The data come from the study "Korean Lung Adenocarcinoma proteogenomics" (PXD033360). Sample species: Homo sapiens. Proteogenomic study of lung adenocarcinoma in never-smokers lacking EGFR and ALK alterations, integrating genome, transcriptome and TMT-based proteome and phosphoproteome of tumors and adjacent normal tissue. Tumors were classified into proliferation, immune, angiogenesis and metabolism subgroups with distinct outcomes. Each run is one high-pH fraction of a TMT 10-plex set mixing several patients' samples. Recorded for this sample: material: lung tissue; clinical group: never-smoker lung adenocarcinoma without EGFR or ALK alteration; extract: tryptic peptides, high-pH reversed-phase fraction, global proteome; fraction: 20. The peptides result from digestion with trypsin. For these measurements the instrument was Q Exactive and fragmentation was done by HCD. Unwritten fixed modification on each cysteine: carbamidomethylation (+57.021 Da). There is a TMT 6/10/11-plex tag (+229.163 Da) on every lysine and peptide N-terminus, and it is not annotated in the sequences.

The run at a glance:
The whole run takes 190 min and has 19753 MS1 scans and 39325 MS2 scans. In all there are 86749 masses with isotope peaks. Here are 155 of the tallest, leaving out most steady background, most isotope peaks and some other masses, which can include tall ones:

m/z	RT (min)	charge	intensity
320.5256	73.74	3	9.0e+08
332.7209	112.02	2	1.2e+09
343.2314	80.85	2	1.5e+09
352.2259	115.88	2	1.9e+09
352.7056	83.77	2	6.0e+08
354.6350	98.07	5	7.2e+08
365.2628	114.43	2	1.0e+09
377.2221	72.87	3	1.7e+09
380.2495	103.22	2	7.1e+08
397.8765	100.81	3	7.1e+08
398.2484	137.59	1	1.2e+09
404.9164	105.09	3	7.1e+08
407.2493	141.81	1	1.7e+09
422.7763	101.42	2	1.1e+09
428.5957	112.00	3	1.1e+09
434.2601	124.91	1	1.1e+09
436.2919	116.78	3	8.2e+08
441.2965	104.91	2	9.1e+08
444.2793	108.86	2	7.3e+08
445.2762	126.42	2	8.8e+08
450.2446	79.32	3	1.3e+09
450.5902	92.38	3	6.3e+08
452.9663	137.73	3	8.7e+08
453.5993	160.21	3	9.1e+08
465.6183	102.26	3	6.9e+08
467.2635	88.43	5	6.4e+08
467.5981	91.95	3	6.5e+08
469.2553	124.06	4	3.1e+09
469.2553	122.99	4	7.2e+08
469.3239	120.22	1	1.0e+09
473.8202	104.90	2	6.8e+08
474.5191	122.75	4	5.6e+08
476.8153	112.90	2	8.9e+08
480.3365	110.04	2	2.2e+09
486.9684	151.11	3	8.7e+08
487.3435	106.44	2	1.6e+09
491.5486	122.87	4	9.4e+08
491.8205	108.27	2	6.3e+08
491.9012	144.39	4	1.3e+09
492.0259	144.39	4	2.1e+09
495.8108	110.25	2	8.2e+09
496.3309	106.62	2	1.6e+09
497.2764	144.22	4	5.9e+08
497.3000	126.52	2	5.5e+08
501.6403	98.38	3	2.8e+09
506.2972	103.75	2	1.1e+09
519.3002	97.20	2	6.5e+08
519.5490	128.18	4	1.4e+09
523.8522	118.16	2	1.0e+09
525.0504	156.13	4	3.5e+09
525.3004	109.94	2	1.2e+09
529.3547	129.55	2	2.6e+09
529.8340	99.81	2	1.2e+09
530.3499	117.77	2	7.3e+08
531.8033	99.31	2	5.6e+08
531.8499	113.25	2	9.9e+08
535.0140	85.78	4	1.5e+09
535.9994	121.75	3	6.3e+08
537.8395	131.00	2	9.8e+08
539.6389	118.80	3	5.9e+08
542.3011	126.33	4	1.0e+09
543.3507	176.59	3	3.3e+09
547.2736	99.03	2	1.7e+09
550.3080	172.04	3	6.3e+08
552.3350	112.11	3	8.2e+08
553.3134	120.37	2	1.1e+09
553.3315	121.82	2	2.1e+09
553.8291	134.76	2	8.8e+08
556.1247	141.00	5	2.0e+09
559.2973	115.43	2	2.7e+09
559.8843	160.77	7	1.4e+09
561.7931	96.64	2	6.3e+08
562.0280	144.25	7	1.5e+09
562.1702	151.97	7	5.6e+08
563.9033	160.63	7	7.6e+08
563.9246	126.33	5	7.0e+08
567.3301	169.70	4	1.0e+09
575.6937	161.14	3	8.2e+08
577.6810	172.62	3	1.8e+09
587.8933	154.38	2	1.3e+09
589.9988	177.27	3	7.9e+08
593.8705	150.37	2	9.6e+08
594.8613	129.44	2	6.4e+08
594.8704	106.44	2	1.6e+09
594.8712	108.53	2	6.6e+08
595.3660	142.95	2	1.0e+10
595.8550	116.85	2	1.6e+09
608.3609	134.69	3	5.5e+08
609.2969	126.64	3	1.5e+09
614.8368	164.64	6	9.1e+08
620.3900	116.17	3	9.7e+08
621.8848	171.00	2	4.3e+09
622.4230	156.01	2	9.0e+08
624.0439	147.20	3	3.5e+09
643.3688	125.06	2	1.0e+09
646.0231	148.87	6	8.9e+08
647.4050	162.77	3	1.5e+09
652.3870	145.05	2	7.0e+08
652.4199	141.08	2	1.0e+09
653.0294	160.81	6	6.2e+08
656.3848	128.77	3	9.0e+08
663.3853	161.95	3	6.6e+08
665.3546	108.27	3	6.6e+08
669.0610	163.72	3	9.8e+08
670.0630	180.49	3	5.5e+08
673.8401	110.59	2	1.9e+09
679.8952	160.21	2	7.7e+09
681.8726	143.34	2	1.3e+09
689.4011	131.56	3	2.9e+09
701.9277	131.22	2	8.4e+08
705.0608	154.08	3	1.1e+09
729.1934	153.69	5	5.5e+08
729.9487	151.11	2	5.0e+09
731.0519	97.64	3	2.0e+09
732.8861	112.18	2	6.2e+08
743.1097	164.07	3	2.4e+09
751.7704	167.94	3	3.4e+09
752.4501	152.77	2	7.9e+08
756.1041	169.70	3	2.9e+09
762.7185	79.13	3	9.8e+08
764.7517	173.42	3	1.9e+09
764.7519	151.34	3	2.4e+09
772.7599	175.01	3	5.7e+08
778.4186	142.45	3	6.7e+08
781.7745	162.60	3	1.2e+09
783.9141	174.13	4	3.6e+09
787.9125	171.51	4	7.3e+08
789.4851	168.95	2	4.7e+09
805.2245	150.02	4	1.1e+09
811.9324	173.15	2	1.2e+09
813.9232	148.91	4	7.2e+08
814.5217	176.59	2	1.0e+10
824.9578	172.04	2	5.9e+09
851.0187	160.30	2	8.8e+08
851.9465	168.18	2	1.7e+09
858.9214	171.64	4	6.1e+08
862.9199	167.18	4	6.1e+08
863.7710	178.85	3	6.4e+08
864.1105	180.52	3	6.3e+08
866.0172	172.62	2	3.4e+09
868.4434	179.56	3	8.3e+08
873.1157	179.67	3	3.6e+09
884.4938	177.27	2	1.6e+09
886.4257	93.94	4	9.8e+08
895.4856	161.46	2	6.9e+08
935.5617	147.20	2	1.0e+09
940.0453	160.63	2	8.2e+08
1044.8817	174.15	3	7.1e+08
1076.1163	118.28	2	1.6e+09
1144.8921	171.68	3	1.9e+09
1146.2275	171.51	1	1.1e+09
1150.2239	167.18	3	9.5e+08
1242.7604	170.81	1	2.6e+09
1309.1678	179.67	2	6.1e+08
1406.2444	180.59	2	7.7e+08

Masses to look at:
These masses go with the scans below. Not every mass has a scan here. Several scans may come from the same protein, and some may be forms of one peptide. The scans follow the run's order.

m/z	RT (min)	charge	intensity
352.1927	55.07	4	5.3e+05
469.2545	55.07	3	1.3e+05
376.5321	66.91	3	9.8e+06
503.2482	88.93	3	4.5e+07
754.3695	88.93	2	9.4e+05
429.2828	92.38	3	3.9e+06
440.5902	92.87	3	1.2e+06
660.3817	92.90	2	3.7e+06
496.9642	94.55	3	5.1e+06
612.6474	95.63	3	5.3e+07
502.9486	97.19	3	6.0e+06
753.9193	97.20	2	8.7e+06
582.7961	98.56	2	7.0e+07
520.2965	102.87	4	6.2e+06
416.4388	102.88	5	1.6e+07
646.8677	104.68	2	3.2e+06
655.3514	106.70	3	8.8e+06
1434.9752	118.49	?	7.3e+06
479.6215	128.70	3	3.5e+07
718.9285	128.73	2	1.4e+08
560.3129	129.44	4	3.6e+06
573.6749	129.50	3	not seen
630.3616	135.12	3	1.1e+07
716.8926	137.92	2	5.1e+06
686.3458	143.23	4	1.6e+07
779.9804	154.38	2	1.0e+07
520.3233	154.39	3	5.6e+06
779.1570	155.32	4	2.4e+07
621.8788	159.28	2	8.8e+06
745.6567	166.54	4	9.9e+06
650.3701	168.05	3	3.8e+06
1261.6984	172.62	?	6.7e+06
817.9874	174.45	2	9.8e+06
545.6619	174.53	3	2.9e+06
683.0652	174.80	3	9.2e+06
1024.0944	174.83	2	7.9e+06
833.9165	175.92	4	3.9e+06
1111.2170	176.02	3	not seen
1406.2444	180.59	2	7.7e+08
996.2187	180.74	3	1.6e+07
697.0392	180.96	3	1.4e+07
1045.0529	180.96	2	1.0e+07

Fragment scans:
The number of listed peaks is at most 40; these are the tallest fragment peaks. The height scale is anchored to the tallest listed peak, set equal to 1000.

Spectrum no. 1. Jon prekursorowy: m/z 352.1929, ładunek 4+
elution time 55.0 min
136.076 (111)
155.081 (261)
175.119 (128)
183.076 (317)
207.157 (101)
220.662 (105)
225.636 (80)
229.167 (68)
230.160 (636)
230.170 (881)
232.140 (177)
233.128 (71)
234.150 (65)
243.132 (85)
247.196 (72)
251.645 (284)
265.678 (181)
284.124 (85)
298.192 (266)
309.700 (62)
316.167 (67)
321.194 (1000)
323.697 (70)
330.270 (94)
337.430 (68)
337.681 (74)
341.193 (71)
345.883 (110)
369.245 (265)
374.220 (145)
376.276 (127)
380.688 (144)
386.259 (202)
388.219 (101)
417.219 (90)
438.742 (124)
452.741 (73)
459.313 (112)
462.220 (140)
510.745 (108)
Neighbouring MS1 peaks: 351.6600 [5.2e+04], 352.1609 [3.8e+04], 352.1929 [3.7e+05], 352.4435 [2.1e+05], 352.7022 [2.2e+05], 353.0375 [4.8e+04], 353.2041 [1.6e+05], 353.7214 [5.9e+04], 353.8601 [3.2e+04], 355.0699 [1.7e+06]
Peak annotations: imm. Y (136.076), y1 (175.119), intact tag (230.170), y2 (232.140), y4-NH3^2+ (243.132), y4^2+ (251.645), y5^2+ (316.167), b3^2+ (323.697), y6^2+ (380.688), b4^2+ (388.219), b5^2+ (452.741), y7^2+ (462.220), y8^2+ (510.745)
Candidate: RPYEENRGR
Confidence: confident, 99%
From: Heterogeneous nuclear ribonucleoprotein U-like protein 1 (HNRNPUL1, Q9BUJ2)

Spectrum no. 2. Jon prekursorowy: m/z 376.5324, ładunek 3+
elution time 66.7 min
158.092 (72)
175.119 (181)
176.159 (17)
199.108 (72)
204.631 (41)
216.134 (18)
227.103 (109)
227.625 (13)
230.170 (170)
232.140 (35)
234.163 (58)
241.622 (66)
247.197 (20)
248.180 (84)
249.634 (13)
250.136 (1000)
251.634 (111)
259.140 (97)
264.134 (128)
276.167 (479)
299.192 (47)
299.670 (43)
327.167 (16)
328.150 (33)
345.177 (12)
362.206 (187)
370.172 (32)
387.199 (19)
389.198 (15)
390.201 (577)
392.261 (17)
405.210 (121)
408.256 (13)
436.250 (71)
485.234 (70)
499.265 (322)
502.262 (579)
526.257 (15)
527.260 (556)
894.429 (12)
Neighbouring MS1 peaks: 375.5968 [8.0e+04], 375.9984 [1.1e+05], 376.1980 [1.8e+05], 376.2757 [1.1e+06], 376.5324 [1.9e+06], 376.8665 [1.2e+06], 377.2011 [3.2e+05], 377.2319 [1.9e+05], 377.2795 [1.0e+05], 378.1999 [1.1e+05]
Peak annotations: y1-NH3 (158.092), y1 (175.119), PE-CO internal (199.108), PE internal (227.103), intact tag (230.170), y4^2+ (251.634), y2-NH3 (259.140), b2^2+ (264.134), y2 (276.167), PET internal (328.150), a1 (362.206), y3-H2O (387.199), b1 (390.201), y3 (405.210), y4-NH3 (485.234), a2 (499.265), y4 (502.262), b2 (527.260)
Candidate: CHVPETR
Confidence: confident, 99%
From: Thimet oligopeptidase (THOP1, P52888)

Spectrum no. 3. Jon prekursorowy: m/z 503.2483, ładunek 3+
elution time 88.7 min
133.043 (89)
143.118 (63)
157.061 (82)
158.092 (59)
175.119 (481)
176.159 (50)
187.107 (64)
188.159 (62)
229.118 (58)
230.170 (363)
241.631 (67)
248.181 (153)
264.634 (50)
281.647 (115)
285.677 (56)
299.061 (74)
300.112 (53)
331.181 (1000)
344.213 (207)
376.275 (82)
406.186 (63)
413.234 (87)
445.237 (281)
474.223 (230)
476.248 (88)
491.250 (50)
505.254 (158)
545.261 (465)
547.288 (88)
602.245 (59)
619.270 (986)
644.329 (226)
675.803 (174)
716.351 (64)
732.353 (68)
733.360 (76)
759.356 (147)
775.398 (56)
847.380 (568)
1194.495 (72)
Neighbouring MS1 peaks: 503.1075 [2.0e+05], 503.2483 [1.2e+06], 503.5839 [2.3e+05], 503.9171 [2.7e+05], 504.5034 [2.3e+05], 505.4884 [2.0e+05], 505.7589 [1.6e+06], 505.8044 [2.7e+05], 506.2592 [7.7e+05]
Peak annotations: imm. C(cam) (133.043), y1-NH3 (158.092), y1 (175.119), DL internal (229.118), intact tag (230.170), y4^2+ (281.647), y5^2+ (331.181), b1 (344.213), y7^2+ (445.237), y3-NH3 (474.223), a2 (476.248), y3 (491.250), y4-NH3 (545.261), b3-NH3 (602.245), b3 (619.270), y5-NH3 (644.329), b4 (732.353), y6-NH3 (759.356), b5 (847.380)
Candidate: NCDLDVACRR
Confidence: confident, 99%
From: Aldehyde dehydrogenase, dimeric NADP-preferring (ALDH3A1, P30838)

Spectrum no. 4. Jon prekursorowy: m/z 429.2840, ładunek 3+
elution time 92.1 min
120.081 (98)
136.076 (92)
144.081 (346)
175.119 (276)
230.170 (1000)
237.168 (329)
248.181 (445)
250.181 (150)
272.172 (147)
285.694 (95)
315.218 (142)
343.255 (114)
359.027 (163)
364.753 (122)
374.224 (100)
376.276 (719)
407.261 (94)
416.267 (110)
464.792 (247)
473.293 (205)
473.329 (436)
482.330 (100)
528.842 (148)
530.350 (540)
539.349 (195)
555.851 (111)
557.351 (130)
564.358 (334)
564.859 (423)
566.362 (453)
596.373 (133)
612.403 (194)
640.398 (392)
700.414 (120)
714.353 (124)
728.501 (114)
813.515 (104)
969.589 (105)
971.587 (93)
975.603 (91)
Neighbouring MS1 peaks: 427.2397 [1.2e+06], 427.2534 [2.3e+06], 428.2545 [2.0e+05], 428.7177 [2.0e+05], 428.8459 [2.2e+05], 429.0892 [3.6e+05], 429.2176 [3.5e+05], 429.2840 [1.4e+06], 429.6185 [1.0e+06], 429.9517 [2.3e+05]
Peak annotations: intact tag (230.170), y2^2+ (237.168), b2^2+ (250.181), b1 (343.255), y1 (376.276), b6^2+ (407.261), y2 (473.329), b2-NH3 (482.330), y3 (530.350), b3-NH3 (539.349), b4-NH3 (640.398), b6 (813.515)
Candidate: IRGTVGPK
Confidence: confident, 99%
From: Heterogeneous nuclear ribonucleoprotein U-like protein 1 (HNRNPUL1, Q9BUJ2)

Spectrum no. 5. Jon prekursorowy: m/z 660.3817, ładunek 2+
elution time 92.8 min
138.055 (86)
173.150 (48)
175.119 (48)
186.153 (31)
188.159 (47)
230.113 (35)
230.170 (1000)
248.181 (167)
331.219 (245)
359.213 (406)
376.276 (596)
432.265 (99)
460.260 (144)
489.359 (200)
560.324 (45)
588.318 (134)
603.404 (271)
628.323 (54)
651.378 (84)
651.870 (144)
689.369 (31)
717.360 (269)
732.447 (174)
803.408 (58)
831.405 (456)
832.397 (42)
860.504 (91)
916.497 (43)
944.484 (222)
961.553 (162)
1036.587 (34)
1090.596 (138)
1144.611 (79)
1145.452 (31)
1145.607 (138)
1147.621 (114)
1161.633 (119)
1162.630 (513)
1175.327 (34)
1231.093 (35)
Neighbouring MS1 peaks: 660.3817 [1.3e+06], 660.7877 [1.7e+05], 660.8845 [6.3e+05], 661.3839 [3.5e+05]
Peak annotations: TQ internal (230.113), intact tag (230.170), a1 (331.219), b1 (359.213), y1 (376.276), a2 (432.265), b2 (460.260), y2 (489.359), a3 (560.324), b3 (588.318), y3 (603.404), prec-H2O^2+ (651.378), prec-NH3^2+ (651.870), a4 (689.369), b4 (717.360), y4 (732.447), a5 (803.408), b5 (831.405), y5 (860.504), a6 (916.497), b6 (944.484), y6 (961.553)
Candidate: ETQENIK
Confidence: confident, 99%
From: Thimet oligopeptidase (THOP1, P52888)

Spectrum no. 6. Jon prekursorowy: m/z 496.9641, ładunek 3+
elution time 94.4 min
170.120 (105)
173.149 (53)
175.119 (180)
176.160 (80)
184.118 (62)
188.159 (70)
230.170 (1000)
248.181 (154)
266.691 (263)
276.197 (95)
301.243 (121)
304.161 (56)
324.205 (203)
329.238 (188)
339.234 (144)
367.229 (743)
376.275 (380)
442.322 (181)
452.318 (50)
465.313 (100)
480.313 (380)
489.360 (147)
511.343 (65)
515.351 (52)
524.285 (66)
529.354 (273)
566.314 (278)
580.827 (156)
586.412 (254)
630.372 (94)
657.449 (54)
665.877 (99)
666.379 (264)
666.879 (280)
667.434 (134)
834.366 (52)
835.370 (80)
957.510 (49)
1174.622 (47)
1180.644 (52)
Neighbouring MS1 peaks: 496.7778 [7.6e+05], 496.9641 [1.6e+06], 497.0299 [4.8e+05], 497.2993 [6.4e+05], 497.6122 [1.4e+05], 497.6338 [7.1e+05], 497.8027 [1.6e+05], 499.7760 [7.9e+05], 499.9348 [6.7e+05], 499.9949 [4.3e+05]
Peak annotations: intact tag (230.170), y2^2+ (266.691), a1 (301.243), y3^2+ (324.205), b1 (329.238), y1 (376.275), b2 (442.322), b3-H2O (511.343), y2-NH3 (515.351), y7^2+ (524.285), b3 (529.354), y8^2+ (580.827), y3-NH3 (630.372), b7 (957.510)
Candidate: VISPSEDRK
Confidence: confident, 99%
From: Protein kinase C alpha type (PRKCA, P17252)

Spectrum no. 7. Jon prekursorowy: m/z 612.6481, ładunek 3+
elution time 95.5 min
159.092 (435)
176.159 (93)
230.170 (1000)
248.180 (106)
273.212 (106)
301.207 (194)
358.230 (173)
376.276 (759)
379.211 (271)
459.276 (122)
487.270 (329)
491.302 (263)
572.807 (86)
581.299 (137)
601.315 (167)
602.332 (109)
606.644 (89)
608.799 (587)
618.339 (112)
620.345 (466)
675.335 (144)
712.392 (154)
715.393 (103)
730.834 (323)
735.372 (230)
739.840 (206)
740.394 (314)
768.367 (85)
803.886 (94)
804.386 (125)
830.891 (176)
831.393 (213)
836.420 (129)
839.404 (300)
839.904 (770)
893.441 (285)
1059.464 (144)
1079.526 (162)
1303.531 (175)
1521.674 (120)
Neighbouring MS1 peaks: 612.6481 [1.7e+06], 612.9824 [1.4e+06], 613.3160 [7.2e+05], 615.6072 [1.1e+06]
Peak annotations: imm. W (159.092), intact tag (230.170), a1 (273.212), b1 (301.207), b2 (358.230), y1 (376.276), b5^2+ (379.211), a3 (459.276), b3 (487.270), y2 (491.302), b4 (601.315), y3-H2O (602.332), prec-H2O^3+ (606.644), b9^2+ (608.799), y3 (620.345), y9^2+ (675.335), b11^2+ (730.834), y4 (735.372), b5-NH3 (740.394), y11^2+ (768.367), y5 (836.420), y6 (893.441), y7 (1079.526)
Candidate: AGENRWGTDEDK
Confidence: confident, 99%
From: Annexin A3 (ANXA3, P12429)

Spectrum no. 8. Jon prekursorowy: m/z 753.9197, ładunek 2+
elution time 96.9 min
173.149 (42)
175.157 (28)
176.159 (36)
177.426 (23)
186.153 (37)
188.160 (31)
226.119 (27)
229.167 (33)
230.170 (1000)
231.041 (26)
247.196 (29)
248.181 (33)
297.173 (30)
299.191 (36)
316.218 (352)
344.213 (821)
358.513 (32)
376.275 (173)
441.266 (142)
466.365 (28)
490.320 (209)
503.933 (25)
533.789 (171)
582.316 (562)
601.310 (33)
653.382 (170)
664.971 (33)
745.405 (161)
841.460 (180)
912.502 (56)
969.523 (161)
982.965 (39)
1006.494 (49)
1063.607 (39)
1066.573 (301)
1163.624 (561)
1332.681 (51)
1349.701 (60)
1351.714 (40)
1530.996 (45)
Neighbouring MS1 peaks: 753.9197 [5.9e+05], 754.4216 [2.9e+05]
Peak annotations: PGA internal (226.119), intact tag (230.170), a1 (316.218), b1 (344.213), y1 (376.275), b2 (441.266), y2 (490.320), y8^2+ (533.789), y9^2+ (582.316), y3 (653.382), prec-NH3^2+ (745.405), y5 (841.460), y6 (912.502), y7 (969.523), y8 (1066.573), y9 (1163.624)
Candidate: NPPGASTYNK
Confidence: confident, 99%
From: Heterogeneous nuclear ribonucleoprotein U-like protein 1 (HNRNPUL1, Q9BUJ2)

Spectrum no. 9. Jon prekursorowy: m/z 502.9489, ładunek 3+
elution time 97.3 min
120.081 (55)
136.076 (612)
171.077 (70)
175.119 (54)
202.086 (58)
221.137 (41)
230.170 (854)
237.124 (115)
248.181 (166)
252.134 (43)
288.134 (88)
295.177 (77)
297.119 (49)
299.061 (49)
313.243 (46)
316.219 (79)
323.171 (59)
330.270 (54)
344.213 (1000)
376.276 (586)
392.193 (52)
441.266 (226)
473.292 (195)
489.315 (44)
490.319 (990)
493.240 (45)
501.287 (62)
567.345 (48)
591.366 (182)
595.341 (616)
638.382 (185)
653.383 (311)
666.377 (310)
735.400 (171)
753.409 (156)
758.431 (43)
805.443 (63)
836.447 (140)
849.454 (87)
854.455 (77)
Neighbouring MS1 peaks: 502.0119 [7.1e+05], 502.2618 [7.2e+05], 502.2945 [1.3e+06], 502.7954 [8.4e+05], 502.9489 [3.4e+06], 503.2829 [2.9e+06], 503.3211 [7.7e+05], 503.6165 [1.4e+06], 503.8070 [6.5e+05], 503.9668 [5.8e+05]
The same neutral mass as scan 8, at another charge and at about the same time. The peaks in common include that scan's b1, b2, y1, y2 and y3.
Peak annotations: imm. Y (136.076), intact tag (230.170), PPG internal (252.134), a1 (316.219), PPGA internal (323.171), b1 (344.213), y1 (376.276), b2 (441.266), y2-NH3 (473.292), y2 (490.319), a4 (567.345), b4 (595.341), a5 (638.382), y3 (653.383), b5 (666.377), b6-H2O (735.400), b6 (753.409), b7-H2O (836.447), b7 (854.455)
Candidate: NPPGASTYNK
Confidence: confident, 99%
From: Heterogeneous nuclear ribonucleoprotein U-like protein 1 (HNRNPUL1, Q9BUJ2)

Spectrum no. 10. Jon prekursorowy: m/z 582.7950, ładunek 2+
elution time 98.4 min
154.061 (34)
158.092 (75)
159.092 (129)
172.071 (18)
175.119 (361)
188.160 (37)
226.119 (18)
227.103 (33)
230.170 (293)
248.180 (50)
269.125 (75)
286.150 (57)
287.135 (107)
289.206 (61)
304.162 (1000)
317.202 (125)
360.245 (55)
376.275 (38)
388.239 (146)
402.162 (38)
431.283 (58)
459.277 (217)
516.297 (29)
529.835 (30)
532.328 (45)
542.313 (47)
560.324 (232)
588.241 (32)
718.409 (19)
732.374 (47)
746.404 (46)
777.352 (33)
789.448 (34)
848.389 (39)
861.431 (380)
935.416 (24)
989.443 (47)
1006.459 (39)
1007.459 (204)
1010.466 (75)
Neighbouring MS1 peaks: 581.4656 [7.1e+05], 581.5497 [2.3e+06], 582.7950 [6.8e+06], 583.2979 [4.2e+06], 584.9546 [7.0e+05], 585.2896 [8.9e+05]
Peak annotations: y1-NH3 (158.092), imm. W (159.092), y1 (175.119), intact tag (230.170), y2-H2O (286.150), y2-NH3 (287.135), a1 (289.206), y2 (304.162), b1 (317.202), a2 (360.245), b2 (388.239), y3-NH3 (402.162), a3 (431.283), b3 (459.277), a4 (532.328), b4-H2O (542.313), b4 (560.324), y4-NH3 (588.241), a5 (718.409), b5 (746.404), y6 (777.352), y7 (848.389), b6 (861.431)
Candidate: SAATWDER
Confidence: confident, 99%
From: Spectrin beta chain, non-erythrocytic 1 (SPTBN1, Q01082)

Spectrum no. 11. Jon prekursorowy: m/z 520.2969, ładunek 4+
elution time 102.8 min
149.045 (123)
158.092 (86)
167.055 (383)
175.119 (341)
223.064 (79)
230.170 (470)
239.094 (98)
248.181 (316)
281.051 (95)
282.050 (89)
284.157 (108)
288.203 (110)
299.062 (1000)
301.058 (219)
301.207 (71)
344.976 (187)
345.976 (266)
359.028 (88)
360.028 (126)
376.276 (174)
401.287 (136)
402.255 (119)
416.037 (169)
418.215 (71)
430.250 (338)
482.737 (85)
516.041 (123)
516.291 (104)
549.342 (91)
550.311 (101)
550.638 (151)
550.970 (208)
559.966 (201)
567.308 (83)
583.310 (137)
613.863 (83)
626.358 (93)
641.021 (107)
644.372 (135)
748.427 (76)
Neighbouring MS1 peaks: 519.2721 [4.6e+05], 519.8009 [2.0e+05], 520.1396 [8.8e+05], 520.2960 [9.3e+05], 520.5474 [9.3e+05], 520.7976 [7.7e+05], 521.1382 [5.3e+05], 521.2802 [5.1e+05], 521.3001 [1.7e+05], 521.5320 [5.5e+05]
Peak annotations: y1-NH3 (158.092), y1 (175.119), intact tag (230.170), b3^2+ (284.157), y2 (288.203), b1 (301.207), y3 (401.287), a2 (402.255), b5-NH3^2+ (418.215), b2 (430.250), b6-NH3^2+ (482.737), prec-NH3^4+ (516.041), prec-NH3^4+ M+1 (516.291), y9^2+ (549.342), y13^3+ (550.311), b12^3+ (559.966), b3 (567.308), b8^2+ (583.310), y10^2+ (613.863), y5-H2O (626.358), y5 (644.372)
Candidate: AEHERELALRNELIR
Confidence: confident, 99%
From: Spectrin beta chain, non-erythrocytic 1 (SPTBN1, Q01082)

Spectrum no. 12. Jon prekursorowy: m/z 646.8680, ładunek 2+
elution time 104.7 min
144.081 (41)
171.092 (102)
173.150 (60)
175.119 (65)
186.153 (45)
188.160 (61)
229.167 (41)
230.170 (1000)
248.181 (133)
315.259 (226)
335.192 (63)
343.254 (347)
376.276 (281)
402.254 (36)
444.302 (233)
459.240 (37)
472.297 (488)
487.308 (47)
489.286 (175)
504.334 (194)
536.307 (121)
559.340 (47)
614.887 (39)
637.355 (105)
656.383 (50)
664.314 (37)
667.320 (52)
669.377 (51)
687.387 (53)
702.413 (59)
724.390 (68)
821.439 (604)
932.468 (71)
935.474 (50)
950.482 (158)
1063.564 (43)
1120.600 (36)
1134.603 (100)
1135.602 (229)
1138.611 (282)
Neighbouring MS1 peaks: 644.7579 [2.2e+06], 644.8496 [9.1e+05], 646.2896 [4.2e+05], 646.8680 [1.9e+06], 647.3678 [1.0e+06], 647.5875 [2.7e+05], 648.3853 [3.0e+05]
Peak annotations: intact tag (230.170), a1 (315.259), b1 (343.254), y1 (376.276), a2 (444.302), b2 (472.297), y2 (536.307), y3 (637.355), b4 (656.383), y4 (724.390), y5 (821.439), y6-H2O (932.468), y6 (950.482)
Candidate: LEPSTCK
Confidence: confident, 99%
From: Ribosomal biogenesis protein LAS1L (LAS1L, Q9Y4W2)

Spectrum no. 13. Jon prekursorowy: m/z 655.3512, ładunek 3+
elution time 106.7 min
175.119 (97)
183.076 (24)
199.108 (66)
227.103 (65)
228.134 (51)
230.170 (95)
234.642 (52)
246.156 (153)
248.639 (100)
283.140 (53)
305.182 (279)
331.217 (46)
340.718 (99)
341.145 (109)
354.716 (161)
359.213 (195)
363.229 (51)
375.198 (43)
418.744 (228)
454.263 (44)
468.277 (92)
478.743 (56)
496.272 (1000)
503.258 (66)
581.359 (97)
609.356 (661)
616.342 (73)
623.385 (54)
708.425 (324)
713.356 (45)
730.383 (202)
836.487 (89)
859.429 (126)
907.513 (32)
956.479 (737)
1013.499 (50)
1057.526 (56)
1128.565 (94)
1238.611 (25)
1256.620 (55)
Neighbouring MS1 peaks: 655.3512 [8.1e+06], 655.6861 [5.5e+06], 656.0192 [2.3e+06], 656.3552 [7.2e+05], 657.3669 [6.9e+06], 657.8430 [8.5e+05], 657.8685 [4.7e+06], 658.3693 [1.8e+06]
Peak annotations: y1 (175.119), TP internal (199.108), PE internal (227.103), VQ internal (228.134), intact tag (230.170), y2 (246.156), b2^2+ (248.639), b3^2+ (305.182), a1 (331.217), PEN internal (341.145), b4^2+ (354.716), b1 (359.213), y3 (375.198), b5^2+ (418.744), b6^2+ (454.263), a2 (468.277), y8^2+ (478.743), b2 (496.272), y4 (503.258), a3 (581.359), b3 (609.356), y5 (616.342), b4 (708.425), y6-NH3 (713.356), y6 (730.383), b5 (836.487), y7 (859.429), b6 (907.513), y8 (956.479), y9 (1057.526), y10 (1128.565), y11-H2O (1238.611), y11 (1256.620)
Candidate: EHLVQATPENLQEAR
Confidence: confident, 99%
From: Inter-alpha-trypsin inhibitor heavy chain H3 (ITIH3, Q06033)

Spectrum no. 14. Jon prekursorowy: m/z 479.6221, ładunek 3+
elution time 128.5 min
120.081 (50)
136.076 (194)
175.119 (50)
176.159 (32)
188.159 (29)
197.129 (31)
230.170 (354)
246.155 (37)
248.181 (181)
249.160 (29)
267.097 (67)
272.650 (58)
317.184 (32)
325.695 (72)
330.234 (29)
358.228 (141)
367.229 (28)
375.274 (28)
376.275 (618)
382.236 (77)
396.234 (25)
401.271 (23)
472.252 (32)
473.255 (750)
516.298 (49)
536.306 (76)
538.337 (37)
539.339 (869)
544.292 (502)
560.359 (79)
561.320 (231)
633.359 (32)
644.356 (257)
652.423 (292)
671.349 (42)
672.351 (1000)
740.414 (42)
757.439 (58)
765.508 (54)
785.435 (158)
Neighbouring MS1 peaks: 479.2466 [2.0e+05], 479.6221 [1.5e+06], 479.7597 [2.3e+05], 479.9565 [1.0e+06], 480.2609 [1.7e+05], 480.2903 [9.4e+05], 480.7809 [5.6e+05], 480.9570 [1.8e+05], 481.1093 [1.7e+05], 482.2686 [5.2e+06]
Peak annotations: imm. Y (136.076), intact tag (230.170), a1 (330.234), b1 (358.228), y1 (376.275), b2 (473.255), a3 (516.298), y2 (539.339), b3 (544.292), a4 (644.356), y3 (652.423), b4 (672.351), a5 (757.439), y4 (765.508), b5 (785.435)
Candidate: QDAQILYK
Confidence: confident, 99%
From: Annexin A3 (ANXA3, P12429)

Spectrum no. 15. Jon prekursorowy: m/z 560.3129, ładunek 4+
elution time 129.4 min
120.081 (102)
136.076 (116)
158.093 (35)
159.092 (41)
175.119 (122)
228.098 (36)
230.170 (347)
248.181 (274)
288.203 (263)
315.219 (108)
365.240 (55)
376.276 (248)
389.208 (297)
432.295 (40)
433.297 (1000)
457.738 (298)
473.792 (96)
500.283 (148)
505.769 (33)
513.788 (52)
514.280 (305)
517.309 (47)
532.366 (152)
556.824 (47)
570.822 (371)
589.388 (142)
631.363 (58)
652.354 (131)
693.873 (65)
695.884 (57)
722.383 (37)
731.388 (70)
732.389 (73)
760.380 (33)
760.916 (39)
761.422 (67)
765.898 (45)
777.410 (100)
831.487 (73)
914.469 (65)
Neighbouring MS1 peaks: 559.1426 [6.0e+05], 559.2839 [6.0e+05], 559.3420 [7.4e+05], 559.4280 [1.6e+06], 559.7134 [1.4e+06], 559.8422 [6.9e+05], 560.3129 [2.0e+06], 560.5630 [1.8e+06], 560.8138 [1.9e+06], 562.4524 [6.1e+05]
Peak annotations: imm. F (120.081), imm. Y (136.076), intact tag (230.170), y1 (376.276), b4^2+ (389.208), y2 (433.297), b5^2+ (457.738), b6-NH3^2+ (505.769), b6^2+ (514.280), y3 (532.366), b7^2+ (570.822), y4 (589.388), b8^2+ (652.354), b9-H2O^2+ (693.873), b10-H2O^2+ (722.383), b10^2+ (731.388), b4-NH3 (760.380), b11-H2O^2+ (765.898), b4 (777.410), b5 (914.469)
Candidate: ERFDHILYTGSTGVGK
Confidence: confident, 99%
From: Aldehyde dehydrogenase, dimeric NADP-preferring (ALDH3A1, P30838)

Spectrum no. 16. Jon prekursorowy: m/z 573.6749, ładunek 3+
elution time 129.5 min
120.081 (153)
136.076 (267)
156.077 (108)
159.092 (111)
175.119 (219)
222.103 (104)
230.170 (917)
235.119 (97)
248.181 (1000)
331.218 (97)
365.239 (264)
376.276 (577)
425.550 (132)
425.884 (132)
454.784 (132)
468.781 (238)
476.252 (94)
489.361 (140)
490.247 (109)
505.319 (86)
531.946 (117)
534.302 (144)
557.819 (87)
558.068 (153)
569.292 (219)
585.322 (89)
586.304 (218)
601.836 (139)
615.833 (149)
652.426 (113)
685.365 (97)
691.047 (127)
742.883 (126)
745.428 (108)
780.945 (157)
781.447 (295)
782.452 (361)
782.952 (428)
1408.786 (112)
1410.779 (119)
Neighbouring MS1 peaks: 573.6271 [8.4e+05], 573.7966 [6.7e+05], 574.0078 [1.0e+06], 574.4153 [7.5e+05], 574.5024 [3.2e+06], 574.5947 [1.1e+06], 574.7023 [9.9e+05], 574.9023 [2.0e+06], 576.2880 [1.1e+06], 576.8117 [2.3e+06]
Peak annotations: imm. Y (136.076), intact tag (230.170), y1 (376.276), b4^2+ (468.781), y2 (489.361), b5^2+ (534.302), b6^2+ (615.833), y3 (652.426)
Candidate: GKYEMYLK
Confidence: confident, 99%
From: Inter-alpha-trypsin inhibitor heavy chain H3 (ITIH3, Q06033)

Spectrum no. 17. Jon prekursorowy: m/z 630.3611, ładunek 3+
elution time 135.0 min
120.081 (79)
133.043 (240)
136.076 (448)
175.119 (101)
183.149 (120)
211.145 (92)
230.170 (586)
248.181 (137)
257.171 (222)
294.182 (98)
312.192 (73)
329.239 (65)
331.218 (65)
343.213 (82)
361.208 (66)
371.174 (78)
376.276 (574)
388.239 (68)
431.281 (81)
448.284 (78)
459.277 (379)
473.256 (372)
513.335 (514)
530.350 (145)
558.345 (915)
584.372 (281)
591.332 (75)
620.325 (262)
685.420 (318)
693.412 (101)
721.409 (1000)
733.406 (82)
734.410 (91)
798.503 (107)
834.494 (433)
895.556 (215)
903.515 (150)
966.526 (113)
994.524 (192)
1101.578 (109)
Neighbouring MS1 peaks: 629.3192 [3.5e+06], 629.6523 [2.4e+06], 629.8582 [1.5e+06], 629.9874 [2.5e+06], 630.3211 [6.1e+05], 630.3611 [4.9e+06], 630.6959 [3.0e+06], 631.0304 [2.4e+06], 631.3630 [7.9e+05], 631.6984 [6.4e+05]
Peak annotations: imm. C(cam) (133.043), imm. Y (136.076), PL-CO internal (183.149), PL internal (211.145), intact tag (230.170), y2^2+ (257.171), PLT-H2O internal (294.182), PLT internal (312.192), b1 (331.218), y4^2+ (343.213), LCP internal (371.174), y1 (376.276), b2 (388.239), a3 (431.281), y6^2+ (448.284), b3 (459.277), y2 (513.335), a4 (530.350), b4 (558.345), y3 (584.372), y4 (685.420), a5 (693.412), b5 (721.409), y5 (798.503), b6 (834.494), y6 (895.556), a7 (966.526), b7 (994.524)
Candidate: TGAVYLCPLTAHK
Confidence: confident, 99%
From: Integrin alpha-3 (ITGA3, P26006)

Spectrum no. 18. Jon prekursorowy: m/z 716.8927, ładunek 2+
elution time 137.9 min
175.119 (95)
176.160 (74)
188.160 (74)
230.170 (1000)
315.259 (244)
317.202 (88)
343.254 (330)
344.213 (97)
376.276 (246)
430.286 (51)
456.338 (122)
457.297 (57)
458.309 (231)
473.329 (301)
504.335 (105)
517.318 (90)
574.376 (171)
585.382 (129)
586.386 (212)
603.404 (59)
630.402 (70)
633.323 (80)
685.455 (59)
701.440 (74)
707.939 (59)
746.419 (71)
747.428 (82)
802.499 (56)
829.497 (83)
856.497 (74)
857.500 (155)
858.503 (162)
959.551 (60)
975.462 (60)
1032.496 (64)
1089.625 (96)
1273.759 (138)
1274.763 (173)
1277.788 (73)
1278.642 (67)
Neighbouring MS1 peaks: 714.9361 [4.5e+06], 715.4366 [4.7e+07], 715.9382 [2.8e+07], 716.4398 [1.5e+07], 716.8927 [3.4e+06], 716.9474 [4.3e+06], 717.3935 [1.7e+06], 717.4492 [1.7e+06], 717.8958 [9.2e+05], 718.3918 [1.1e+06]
Peak annotations: y1 (175.119), intact tag (230.170), y4 (458.309), b4 (633.323), b8 (1032.496)
Candidate: GMTNINDGLLR
Confidence: fairly confident, 90%
From: Inter-alpha-trypsin inhibitor heavy chain H3 (ITIH3, Q06033)

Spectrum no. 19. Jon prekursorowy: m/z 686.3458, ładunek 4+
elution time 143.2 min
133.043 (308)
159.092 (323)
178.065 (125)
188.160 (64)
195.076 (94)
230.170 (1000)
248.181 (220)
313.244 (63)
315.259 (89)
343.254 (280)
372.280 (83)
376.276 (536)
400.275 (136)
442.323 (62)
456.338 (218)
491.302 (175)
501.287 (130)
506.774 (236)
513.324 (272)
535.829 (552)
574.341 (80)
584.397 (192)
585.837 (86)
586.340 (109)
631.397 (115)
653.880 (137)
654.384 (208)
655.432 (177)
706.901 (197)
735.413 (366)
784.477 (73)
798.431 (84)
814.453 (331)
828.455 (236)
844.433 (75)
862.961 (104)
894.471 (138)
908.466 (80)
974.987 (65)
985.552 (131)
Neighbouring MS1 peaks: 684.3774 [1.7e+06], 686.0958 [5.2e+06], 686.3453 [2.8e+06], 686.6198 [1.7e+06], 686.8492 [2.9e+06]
Peak annotations: imm. C(cam) (133.043), imm. W (159.092), intact tag (230.170), a1 (315.259), b1 (343.254), y1 (376.276), b2 (456.338), y2 (491.302), y3-CH4SO (574.341), b3 (584.397), b8^2+ (585.837), b8^2+ M+1 (586.340), b4 (655.432), b10^2+ (706.901), b11^2+ (735.413), b5 (784.477), b12^2+ (828.455), b13^2+ (908.466)
Candidate: LLQAETERLEGWCCQM(+15.99)DK at M+1
Confidence: confident, 98%
From: Disks large-associated protein 4 (DLGAP4, Q9Y2H0)

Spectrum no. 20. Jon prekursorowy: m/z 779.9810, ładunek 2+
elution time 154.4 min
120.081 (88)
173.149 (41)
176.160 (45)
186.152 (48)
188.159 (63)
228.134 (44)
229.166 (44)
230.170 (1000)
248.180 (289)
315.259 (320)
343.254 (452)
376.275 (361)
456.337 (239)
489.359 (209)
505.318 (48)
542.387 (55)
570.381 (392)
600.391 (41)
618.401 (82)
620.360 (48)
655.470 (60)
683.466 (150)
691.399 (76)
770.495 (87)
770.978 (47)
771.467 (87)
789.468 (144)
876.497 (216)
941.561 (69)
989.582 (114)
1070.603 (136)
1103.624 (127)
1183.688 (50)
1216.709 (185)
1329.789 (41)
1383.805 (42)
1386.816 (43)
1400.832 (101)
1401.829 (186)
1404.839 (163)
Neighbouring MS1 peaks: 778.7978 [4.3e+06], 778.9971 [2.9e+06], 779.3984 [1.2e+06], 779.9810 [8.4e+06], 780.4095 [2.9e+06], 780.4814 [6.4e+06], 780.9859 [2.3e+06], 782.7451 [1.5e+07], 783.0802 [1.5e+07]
Peak annotations: LN internal (228.134), intact tag (230.170), a1 (315.259), b1 (343.254), y1 (376.275), b2 (456.337), y2 (489.359), a3 (542.387), b3 (570.381), y3-H2O (600.391), y3 (618.401), a4 (655.470), b4 (683.466), b5 (770.495), prec-H2O^2+ (770.978), prec-NH3^2+ (771.467), y5 (789.468), y6 (876.497), b7 (941.561), y7 (989.582), b8 (1070.603), y8 (1103.624), b9 (1183.688), y9 (1216.709)
Candidate: ILNLSGNELK
Confidence: confident, 99%
From: Nuclear RNA export factor 1 (NXF1, Q9UBU9)

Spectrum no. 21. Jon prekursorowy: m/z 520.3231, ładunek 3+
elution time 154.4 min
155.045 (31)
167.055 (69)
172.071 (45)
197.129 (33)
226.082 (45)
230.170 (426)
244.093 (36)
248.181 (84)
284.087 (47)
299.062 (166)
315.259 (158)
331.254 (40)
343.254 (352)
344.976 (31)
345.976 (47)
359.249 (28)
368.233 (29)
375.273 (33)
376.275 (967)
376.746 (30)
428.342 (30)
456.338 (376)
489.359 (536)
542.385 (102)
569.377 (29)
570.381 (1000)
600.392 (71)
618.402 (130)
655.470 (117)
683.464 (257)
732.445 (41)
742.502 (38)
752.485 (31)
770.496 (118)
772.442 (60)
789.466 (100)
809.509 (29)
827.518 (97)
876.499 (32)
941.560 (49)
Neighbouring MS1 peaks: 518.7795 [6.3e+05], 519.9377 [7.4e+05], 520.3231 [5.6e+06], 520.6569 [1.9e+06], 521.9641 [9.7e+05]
Same neutral mass as scan 20, in a different charge state and at about the same time. The peaks in common include that scan's b4, b5, b7, y1, y2, y3, y5 and y6.
Peak annotations: GN internal (172.071), NE-H2O internal (226.082), intact tag (230.170), NE internal (244.093), a1 (315.259), b1 (343.254), y1-NH3 (359.249), y1 (376.275), a2 (428.342), b2 (456.338), y2 (489.359), a3 (542.385), b3 (570.381), y3-H2O (600.392), y3 (618.402), a4 (655.470), b4 (683.464), y4 (732.445), a5 (742.502), b5-H2O (752.485), b5 (770.496), y5-NH3 (772.442), y5 (789.466), b6-H2O (809.509), b6 (827.518), y6 (876.499), b7 (941.560)
Candidate: ILNLSGNELK
Confidence: confident, 99%
From: Nuclear RNA export factor 1 (NXF1, Q9UBU9)

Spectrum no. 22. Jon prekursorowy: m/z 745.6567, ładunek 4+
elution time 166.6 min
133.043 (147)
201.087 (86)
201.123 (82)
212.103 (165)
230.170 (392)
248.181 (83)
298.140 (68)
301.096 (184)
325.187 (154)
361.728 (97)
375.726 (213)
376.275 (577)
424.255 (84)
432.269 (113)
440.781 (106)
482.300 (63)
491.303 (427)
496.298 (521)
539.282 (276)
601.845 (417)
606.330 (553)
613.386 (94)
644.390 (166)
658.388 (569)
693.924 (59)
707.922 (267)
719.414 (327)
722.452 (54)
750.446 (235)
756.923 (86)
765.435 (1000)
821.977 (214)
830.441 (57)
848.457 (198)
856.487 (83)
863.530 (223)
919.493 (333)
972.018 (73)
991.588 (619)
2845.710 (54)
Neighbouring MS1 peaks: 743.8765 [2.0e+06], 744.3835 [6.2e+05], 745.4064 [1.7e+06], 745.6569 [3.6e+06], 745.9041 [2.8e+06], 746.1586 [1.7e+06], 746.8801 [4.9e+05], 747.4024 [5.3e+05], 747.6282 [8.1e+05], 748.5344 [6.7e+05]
Peak annotations: imm. C(cam) (133.043), AE internal (201.087), PN internal (212.103), intact tag (230.170), PNL internal (325.187), b5^2+ (375.726), y1 (376.275), PNLV internal (424.255), b6^2+ (432.269), y2 (491.303), b7^2+ (496.298), PNLVD internal (539.282), b9^2+ (601.845), y3 (606.330), b4 (613.386), b10^2+ (658.388), b11^2+ (707.922), y4 (719.414), a5 (722.452), b5 (750.446), b12-NH3^2+ (756.923), b12^2+ (765.435), b13^2+ (821.977), y5-H2O (830.441), y5 (848.457), b6 (863.530), y6 (919.493), b16-H2O^2+ (972.018), b7 (991.588)
Candidate: IVNGHLQPNLVDLCASVAELDDK at M+1
Confidence: confident, 99%
From: Nuclear pore complex protein Nup93 (NUP93, Q8N1F7)

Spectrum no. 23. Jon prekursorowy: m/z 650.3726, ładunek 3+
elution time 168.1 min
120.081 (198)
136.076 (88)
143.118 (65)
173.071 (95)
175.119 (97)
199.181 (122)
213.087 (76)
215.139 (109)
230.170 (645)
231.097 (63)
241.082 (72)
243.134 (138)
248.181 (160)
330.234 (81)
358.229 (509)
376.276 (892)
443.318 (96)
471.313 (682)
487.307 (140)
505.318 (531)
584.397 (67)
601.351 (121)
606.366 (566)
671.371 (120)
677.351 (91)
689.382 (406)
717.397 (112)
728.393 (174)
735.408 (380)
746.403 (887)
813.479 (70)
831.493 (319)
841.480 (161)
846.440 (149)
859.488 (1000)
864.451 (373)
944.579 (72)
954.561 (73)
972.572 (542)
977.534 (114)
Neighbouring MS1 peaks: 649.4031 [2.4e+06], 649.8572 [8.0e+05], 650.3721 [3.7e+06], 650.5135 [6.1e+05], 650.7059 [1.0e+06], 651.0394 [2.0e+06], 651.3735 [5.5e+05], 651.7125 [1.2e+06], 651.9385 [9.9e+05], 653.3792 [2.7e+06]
Peak annotations: ET-H2O internal (213.087), IE-CO internal (215.139), intact tag (230.170), ET internal (231.097), IE internal (243.134), a1 (330.234), b1 (358.229), y1 (376.276), a2 (443.318), b2 (471.313), y2-H2O (487.307), y2 (505.318), y3 (606.366), b3-H2O (671.371), b3 (689.382), y4-H2O (717.397), b4-H2O (728.393), y4 (735.408), b4 (746.403), a5 (831.493), b5-H2O (841.480), y5-H2O (846.440), b5 (859.488), y5 (864.451), a6 (944.579), b6-H2O (954.561), b6 (972.572), y6 (977.534)
Candidate: QLW(+31.99)GLLIEETEK
Confidence: fairly confident, 90%
From: Spectrin beta chain, non-erythrocytic 1 (SPTBN1, Q01082)

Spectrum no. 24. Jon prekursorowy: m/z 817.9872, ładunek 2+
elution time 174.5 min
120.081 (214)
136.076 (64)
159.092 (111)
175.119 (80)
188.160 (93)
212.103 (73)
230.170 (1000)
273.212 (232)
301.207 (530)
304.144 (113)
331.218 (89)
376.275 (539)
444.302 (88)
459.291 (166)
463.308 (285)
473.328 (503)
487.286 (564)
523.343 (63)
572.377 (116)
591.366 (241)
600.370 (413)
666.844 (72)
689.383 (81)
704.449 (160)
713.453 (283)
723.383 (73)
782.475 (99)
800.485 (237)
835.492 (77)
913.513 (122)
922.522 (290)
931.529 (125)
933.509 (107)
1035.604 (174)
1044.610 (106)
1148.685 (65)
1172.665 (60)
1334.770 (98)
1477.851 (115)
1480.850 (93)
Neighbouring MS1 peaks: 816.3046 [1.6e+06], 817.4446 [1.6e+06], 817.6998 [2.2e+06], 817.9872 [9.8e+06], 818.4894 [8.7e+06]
Peak annotations: imm. W (159.092), intact tag (230.170), a1 (273.212), b1 (301.207), y1 (376.275), a2 (459.291), y2 (463.308), b2 (487.286), a3 (572.377), y3 (591.366), b3 (600.370), y4 (704.449), b4 (713.453), b5-H2O (782.475), b5 (800.485), y5 (835.492), b6-H2O (913.513), y6 (922.522), b6 (931.529), y7 (1035.604), b7 (1044.610), y8 (1148.685), b8 (1172.665), y9 (1334.770)
Candidate: AWLLSMIQSK
Confidence: confident, 99%
From: Nuclear RNA export factor 1 (NXF1, Q9UBU9)

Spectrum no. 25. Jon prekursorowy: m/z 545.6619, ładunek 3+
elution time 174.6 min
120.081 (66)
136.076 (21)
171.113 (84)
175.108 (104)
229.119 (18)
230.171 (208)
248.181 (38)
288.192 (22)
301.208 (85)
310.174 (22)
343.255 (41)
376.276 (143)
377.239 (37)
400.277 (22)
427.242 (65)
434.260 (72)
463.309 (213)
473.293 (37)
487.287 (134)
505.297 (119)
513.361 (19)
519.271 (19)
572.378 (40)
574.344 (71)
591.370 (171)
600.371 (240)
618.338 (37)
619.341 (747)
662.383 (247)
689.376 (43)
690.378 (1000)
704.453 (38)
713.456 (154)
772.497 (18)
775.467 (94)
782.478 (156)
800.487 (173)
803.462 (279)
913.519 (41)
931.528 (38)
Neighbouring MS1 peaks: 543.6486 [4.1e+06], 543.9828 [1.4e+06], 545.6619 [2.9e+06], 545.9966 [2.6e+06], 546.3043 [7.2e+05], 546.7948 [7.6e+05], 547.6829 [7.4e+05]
Same neutral mass as scan 24, at another charge and at about the same time. The peaks in common include scan 24's b3, b4, b5, b6, y1, y2, y3 and y4.
Peak annotations: intact tag (230.171), b1 (301.208), y1 (376.276), y2 (463.309), b2 (487.287), a3 (572.378), y3-NH3 (574.344), y3 (591.370), b3 (600.371), y4 (704.453), b4 (713.456), a5 (772.497), b5-H2O (782.478), b5 (800.487), b6-H2O (913.519), b6 (931.528)
Candidate: AWLLSMIQSK
Confidence: confident, 99%
From: Nuclear RNA export factor 1 (NXF1, Q9UBU9)

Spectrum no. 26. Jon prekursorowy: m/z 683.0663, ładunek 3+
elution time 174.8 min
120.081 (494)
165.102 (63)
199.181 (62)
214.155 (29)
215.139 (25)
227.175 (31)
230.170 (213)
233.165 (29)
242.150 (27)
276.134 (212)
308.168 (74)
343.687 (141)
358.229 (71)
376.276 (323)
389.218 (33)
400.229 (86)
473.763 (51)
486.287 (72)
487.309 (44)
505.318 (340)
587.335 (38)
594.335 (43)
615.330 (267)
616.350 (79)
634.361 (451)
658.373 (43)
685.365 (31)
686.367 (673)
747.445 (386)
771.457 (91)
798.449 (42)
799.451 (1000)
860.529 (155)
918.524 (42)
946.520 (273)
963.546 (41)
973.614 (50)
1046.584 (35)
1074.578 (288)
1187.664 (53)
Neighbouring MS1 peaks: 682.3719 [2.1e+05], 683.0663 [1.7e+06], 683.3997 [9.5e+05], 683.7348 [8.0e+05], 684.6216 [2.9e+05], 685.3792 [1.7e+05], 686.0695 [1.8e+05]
Peak annotations: imm. F (120.081), LL-CO internal (199.181), QL-CO internal (214.155), LL internal (227.175), intact tag (230.170), QL internal (242.150), FQ internal (276.134), b1 (358.229), y1 (376.276), LFQ internal (389.218), b2 (486.287), y6^2+ (487.309), y2 (505.318), a3 (587.335), b3 (615.330), y3-H2O (616.350), y3 (634.361), a4 (658.373), b4 (686.367), y4 (747.445), a5 (771.457), b5 (799.451), y5 (860.529), a6 (918.524), b6 (946.520), y6 (973.614), a7 (1046.584), b7 (1074.578), b8 (1187.664)
Candidate: QQEALFQLLIEEK
Confidence: confident, 99%
From: Inositol polyphosphate 1-phosphatase (INPP1, P49441)

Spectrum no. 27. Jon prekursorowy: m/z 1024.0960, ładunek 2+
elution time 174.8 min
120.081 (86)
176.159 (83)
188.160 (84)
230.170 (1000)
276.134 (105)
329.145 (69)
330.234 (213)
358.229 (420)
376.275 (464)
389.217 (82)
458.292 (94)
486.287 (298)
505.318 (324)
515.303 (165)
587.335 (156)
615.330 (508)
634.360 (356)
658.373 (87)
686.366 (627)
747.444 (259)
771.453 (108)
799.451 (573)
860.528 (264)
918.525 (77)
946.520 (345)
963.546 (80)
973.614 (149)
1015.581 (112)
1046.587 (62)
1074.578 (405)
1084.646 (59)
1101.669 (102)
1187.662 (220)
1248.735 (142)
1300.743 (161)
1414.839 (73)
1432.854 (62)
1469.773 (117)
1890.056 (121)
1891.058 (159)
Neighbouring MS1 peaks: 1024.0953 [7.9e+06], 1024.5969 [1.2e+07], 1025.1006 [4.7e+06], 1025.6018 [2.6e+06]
Same neutral mass as scan 26, in a different charge state and at about the same time. Recurring here: scan 26's b7, b8, y1, y2, y3, y4, y5 and y6.
Peak annotations: imm. F (120.081), intact tag (230.170), FQ internal (276.134), QEA internal (329.145), a1 (330.234), b1 (358.229), y1 (376.275), LFQ internal (389.217), a2 (458.292), b2 (486.287), y2 (505.318), a3 (587.335), b3 (615.330), y3 (634.360), a4 (658.373), b4 (686.366), y4 (747.444), a5 (771.453), b5 (799.451), y5 (860.528), a6 (918.525), b6 (946.520), y6 (973.614), prec-NH3^2+ (1015.581), a7 (1046.587), b7 (1074.578), y7-NH3 (1084.646), y7 (1101.669), b8 (1187.662), y8 (1248.735), b9 (1300.743), y10-H2O (1414.839), y10 (1432.854)
Candidate: QQEALFQLLIEEK
Confidence: confident, 99%
From: Inositol polyphosphate 1-phosphatase (INPP1, P49441)

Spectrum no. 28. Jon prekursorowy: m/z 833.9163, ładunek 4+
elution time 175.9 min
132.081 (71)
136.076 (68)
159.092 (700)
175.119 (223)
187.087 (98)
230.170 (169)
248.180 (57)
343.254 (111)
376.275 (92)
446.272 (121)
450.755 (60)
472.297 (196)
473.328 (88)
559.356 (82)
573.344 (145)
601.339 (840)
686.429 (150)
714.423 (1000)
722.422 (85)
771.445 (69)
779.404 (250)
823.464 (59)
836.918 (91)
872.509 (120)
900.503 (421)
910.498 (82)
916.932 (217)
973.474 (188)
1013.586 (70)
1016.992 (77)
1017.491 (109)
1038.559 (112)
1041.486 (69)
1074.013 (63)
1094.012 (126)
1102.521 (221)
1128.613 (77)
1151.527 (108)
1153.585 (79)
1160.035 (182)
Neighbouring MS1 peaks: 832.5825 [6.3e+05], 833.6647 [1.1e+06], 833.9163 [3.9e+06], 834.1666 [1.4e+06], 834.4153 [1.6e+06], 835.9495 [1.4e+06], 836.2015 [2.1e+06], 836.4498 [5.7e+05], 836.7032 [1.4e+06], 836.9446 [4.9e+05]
Peak annotations: imm. Y (136.076), imm. W (159.092), y1 (175.119), intact tag (230.170), b1 (343.254), y4 (446.272), b2 (472.297), y5 (559.356), a3 (573.344), b3 (601.339), a4 (686.429), b4 (714.423), y6 (722.422), y13^2+ (779.404), y7 (823.464), y14^2+ (836.918), a5 (872.509), b5 (900.503), y8 (910.498), y15^2+ (916.932), y16^2+ (973.474), b6 (1013.586), y17^2+ (1016.992), y17^2+ M+1 (1017.491), y9 (1038.559), y18^2+ (1074.013), y19-NH3^2+ (1094.012), y19^2+ (1102.521), b7 (1128.613), y20-NH3^2+ (1151.527), y10 (1153.585), y20^2+ (1160.035)
Candidate: LEELWLDGNSLCDTFRDQSTYISAIR at M+1
Confidence: confident, 99%
From: Nuclear RNA export factor 1 (NXF1, Q9UBU9)

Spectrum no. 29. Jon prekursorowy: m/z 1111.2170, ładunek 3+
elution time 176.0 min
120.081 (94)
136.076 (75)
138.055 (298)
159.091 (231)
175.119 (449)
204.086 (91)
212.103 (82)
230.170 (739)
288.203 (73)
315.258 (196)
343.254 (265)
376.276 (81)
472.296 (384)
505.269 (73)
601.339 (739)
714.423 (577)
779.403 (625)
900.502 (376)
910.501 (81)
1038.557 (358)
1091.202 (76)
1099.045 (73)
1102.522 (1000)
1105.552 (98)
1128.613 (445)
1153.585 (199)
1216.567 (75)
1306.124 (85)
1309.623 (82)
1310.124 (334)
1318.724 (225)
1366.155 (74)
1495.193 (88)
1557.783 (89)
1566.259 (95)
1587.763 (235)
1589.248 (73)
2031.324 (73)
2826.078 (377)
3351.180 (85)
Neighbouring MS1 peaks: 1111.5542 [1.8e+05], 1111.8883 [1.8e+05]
Peak annotations: imm. F (120.081), imm. Y (136.076), imm. W (159.091), y1 (175.119), intact tag (230.170), y2 (288.203), a1 (315.258), b1 (343.254), b2 (472.296), b3 (601.339), b4 (714.423), y13^2+ (779.403), b5 (900.502), y8 (910.501), y9 (1038.557), y19^2+ (1102.522), prec-NH3^3+ (1105.552), b7 (1128.613), y10 (1153.585), y21^2+ (1216.567), y22^2+ (1309.623), y23^2+ (1366.155), y25^2+ (1495.193)
Candidate: LEELWLDGNSLCDTFRDQSTYISAIR
Confidence: fairly confident, 90%
From: Nuclear RNA export factor 1 (NXF1, Q9UBU9)

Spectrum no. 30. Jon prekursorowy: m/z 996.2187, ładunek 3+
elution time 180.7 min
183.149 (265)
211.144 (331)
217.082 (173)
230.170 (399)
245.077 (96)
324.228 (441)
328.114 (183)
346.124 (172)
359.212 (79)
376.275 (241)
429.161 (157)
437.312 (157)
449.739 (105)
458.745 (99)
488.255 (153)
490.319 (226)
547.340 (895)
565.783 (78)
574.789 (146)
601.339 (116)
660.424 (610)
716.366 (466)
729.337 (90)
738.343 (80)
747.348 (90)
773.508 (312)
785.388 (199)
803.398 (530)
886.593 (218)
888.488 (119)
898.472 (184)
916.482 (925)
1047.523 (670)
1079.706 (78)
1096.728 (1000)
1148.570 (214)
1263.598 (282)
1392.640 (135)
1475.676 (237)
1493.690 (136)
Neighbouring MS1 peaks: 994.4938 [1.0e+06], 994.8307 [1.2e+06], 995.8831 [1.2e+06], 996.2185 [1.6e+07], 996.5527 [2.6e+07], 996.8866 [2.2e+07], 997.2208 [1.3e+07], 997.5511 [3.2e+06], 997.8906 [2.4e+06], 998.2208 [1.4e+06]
Peak annotations: PI-CO internal (183.149), PI internal (211.144), TD internal (217.082), intact tag (230.170), DE internal (245.077), PIL internal (324.228), TDE-H2O internal (328.114), TDE internal (346.124), b1 (359.212), y1 (376.275), PILI internal (437.312), b2 (488.255), y2 (490.319), y3 (547.340), b3 (601.339), y4 (660.424), b4 (716.366), y5 (773.508), b5-H2O (785.388), b5 (803.398), y6 (886.593), a6 (888.488), b6-H2O (898.472), b6 (916.482), b7 (1047.523), y8-NH3 (1079.706), y8 (1096.728), b8 (1148.570), b9 (1263.598), b10 (1392.640), b11-H2O (1475.676), b11 (1493.690)
Candidate: EELDSLMTDETIANVPILILGNK
Confidence: confident, 99%
From: Small COPII coat GTPase SAR1B (SAR1B, Q9Y6B6)

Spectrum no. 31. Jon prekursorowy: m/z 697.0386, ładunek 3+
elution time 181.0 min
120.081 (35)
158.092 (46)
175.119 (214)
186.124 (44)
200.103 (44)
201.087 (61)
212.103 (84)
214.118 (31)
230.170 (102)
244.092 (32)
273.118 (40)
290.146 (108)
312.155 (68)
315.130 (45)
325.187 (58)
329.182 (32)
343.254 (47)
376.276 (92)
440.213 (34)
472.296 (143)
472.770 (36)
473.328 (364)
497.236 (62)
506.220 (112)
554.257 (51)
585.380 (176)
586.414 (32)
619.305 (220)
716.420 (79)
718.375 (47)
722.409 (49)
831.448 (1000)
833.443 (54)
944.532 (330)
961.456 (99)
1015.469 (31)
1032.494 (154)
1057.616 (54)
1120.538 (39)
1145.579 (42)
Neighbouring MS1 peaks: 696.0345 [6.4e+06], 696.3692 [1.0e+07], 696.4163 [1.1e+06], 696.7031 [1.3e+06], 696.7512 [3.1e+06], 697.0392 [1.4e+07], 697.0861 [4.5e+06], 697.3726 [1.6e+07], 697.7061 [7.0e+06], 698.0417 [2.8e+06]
Peak annotations: y1-NH3 (158.092), y1 (175.119), NV-CO internal (186.124), AE internal (201.087), NV internal (214.118), intact tag (230.170), EN internal (244.092), y2-NH3 (273.118), y2 (290.146), AEN internal (315.130), b1 (343.254), b2 (472.296), y4 (506.220), b3 (585.380), y5 (619.305), b4 (716.420), y6 (718.375), b5 (831.448), b6 (944.532), y8 (961.456), y9-NH3 (1015.469), y9 (1032.494), b7 (1057.616), y10 (1145.579)
Candidate: LELMDIIAENVLSEDR
Confidence: confident, 99%
From: Vacuolar protein sorting-associated protein 33A (VPS33A, Q96AX1)

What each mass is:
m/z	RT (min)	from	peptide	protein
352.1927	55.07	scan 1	RPYEENRGR	HNRNPUL1
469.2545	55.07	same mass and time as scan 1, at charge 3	RPYEENRGR	HNRNPUL1
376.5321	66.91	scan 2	CHVPETR	THOP1
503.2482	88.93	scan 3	NCDLDVACRR	ALDH3A1
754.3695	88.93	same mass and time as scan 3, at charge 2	NCDLDVACRR	ALDH3A1
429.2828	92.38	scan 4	IRGTVGPK	HNRNPUL1
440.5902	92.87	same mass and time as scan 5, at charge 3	ETQENIK	THOP1
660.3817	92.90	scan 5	ETQENIK	THOP1
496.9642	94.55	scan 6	VISPSEDRK	PRKCA
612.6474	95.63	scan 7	AGENRWGTDEDK	ANXA3
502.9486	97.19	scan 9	NPPGASTYNK	HNRNPUL1
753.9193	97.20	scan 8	NPPGASTYNK	HNRNPUL1
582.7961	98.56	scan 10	SAATWDER	SPTBN1
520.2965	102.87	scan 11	AEHERELALRNELIR	SPTBN1
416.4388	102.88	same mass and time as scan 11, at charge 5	AEHERELALRNELIR	SPTBN1
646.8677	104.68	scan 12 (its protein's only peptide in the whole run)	LEPSTCK	LAS1L (rests on one peptide)
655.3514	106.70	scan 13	EHLVQATPENLQEAR	ITIH3
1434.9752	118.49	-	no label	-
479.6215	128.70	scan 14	QDAQILYK	ANXA3
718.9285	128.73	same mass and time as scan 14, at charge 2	QDAQILYK	ANXA3
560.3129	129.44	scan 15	ERFDHILYTGSTGVGK	ALDH3A1
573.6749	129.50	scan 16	GKYEMYLK	ITIH3
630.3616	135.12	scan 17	TGAVYLCPLTAHK	ITGA3
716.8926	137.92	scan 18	GMTNINDGLLR	ITIH3
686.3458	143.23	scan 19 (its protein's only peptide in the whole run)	LLQAETERLEGWCCQM(+15.99)DK at M+1	DLGAP4 (rests on one peptide)
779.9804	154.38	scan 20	ILNLSGNELK	NXF1
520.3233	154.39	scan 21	ILNLSGNELK	NXF1
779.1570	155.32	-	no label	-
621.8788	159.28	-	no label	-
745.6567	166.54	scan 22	IVNGHLQPNLVDLCASVAELDDK at M+1	NUP93
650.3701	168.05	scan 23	QLW(+31.99)GLLIEETEK	SPTBN1
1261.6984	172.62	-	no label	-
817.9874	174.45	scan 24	AWLLSMIQSK	NXF1
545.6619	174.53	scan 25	AWLLSMIQSK	NXF1
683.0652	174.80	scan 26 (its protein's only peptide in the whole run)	QQEALFQLLIEEK	INPP1 (rests on one peptide)
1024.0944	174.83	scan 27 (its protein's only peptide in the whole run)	QQEALFQLLIEEK	INPP1 (rests on one peptide)
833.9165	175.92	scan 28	LEELWLDGNSLCDTFRDQSTYISAIR at M+1	NXF1
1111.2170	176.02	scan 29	LEELWLDGNSLCDTFRDQSTYISAIR	NXF1
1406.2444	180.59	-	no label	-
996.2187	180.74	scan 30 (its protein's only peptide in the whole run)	EELDSLMTDETIANVPILILGNK	SAR1B (rests on one peptide)
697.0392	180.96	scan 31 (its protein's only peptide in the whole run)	LELMDIIAENVLSEDR	VPS33A (rests on one peptide)
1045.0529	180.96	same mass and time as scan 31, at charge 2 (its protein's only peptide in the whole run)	LELMDIIAENVLSEDR	VPS33A (rests on one peptide)

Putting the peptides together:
- Scans 1, 4, 8 and 9: 3 peptides of Heterogeneous nuclear ribonucleoprotein U-like protein 1 (HNRNPUL1, Q9BUJ2). These scans cover residues 173-181, 409-416 and 722-731 of its 856 residues.
- Scans 2 and 5: 2 peptides of Thimet oligopeptidase (THOP1, P52888). These scans cover residues 159-165 and 231-237 of its 689 residues.
- Scans 3 and 15: 2 peptides of Aldehyde dehydrogenase, dimeric NADP-preferring (ALDH3A1, P30838). These scans cover residues 179-194 and 222-231 of its 453 residues.
- Scans 7 and 14: 2 peptides of Annexin A3 (ANXA3, P12429). These scans cover residues 177-196 of its 323 residues.
- Scans 10, 11 and 23: 3 peptides of Spectrin beta chain, non-erythrocytic 1 (SPTBN1, Q01082). These scans cover residues 402-416, 1572-1583 and 2065-2072 of its 2364 residues.
- Scans 13, 16 and 18: 3 peptides of Inter-alpha-trypsin inhibitor heavy chain H3 (ITIH3, Q06033). These scans cover residues 165-172, 334-348 and 358-368 of its 890 residues.
- Scans 20, 21, 24, 25, 28 and 29: 3 peptides of Nuclear RNA export factor 1 (NXF1, Q9UBU9). These scans cover residues 133-142, 295-304 and 317-342 of its 619 residues.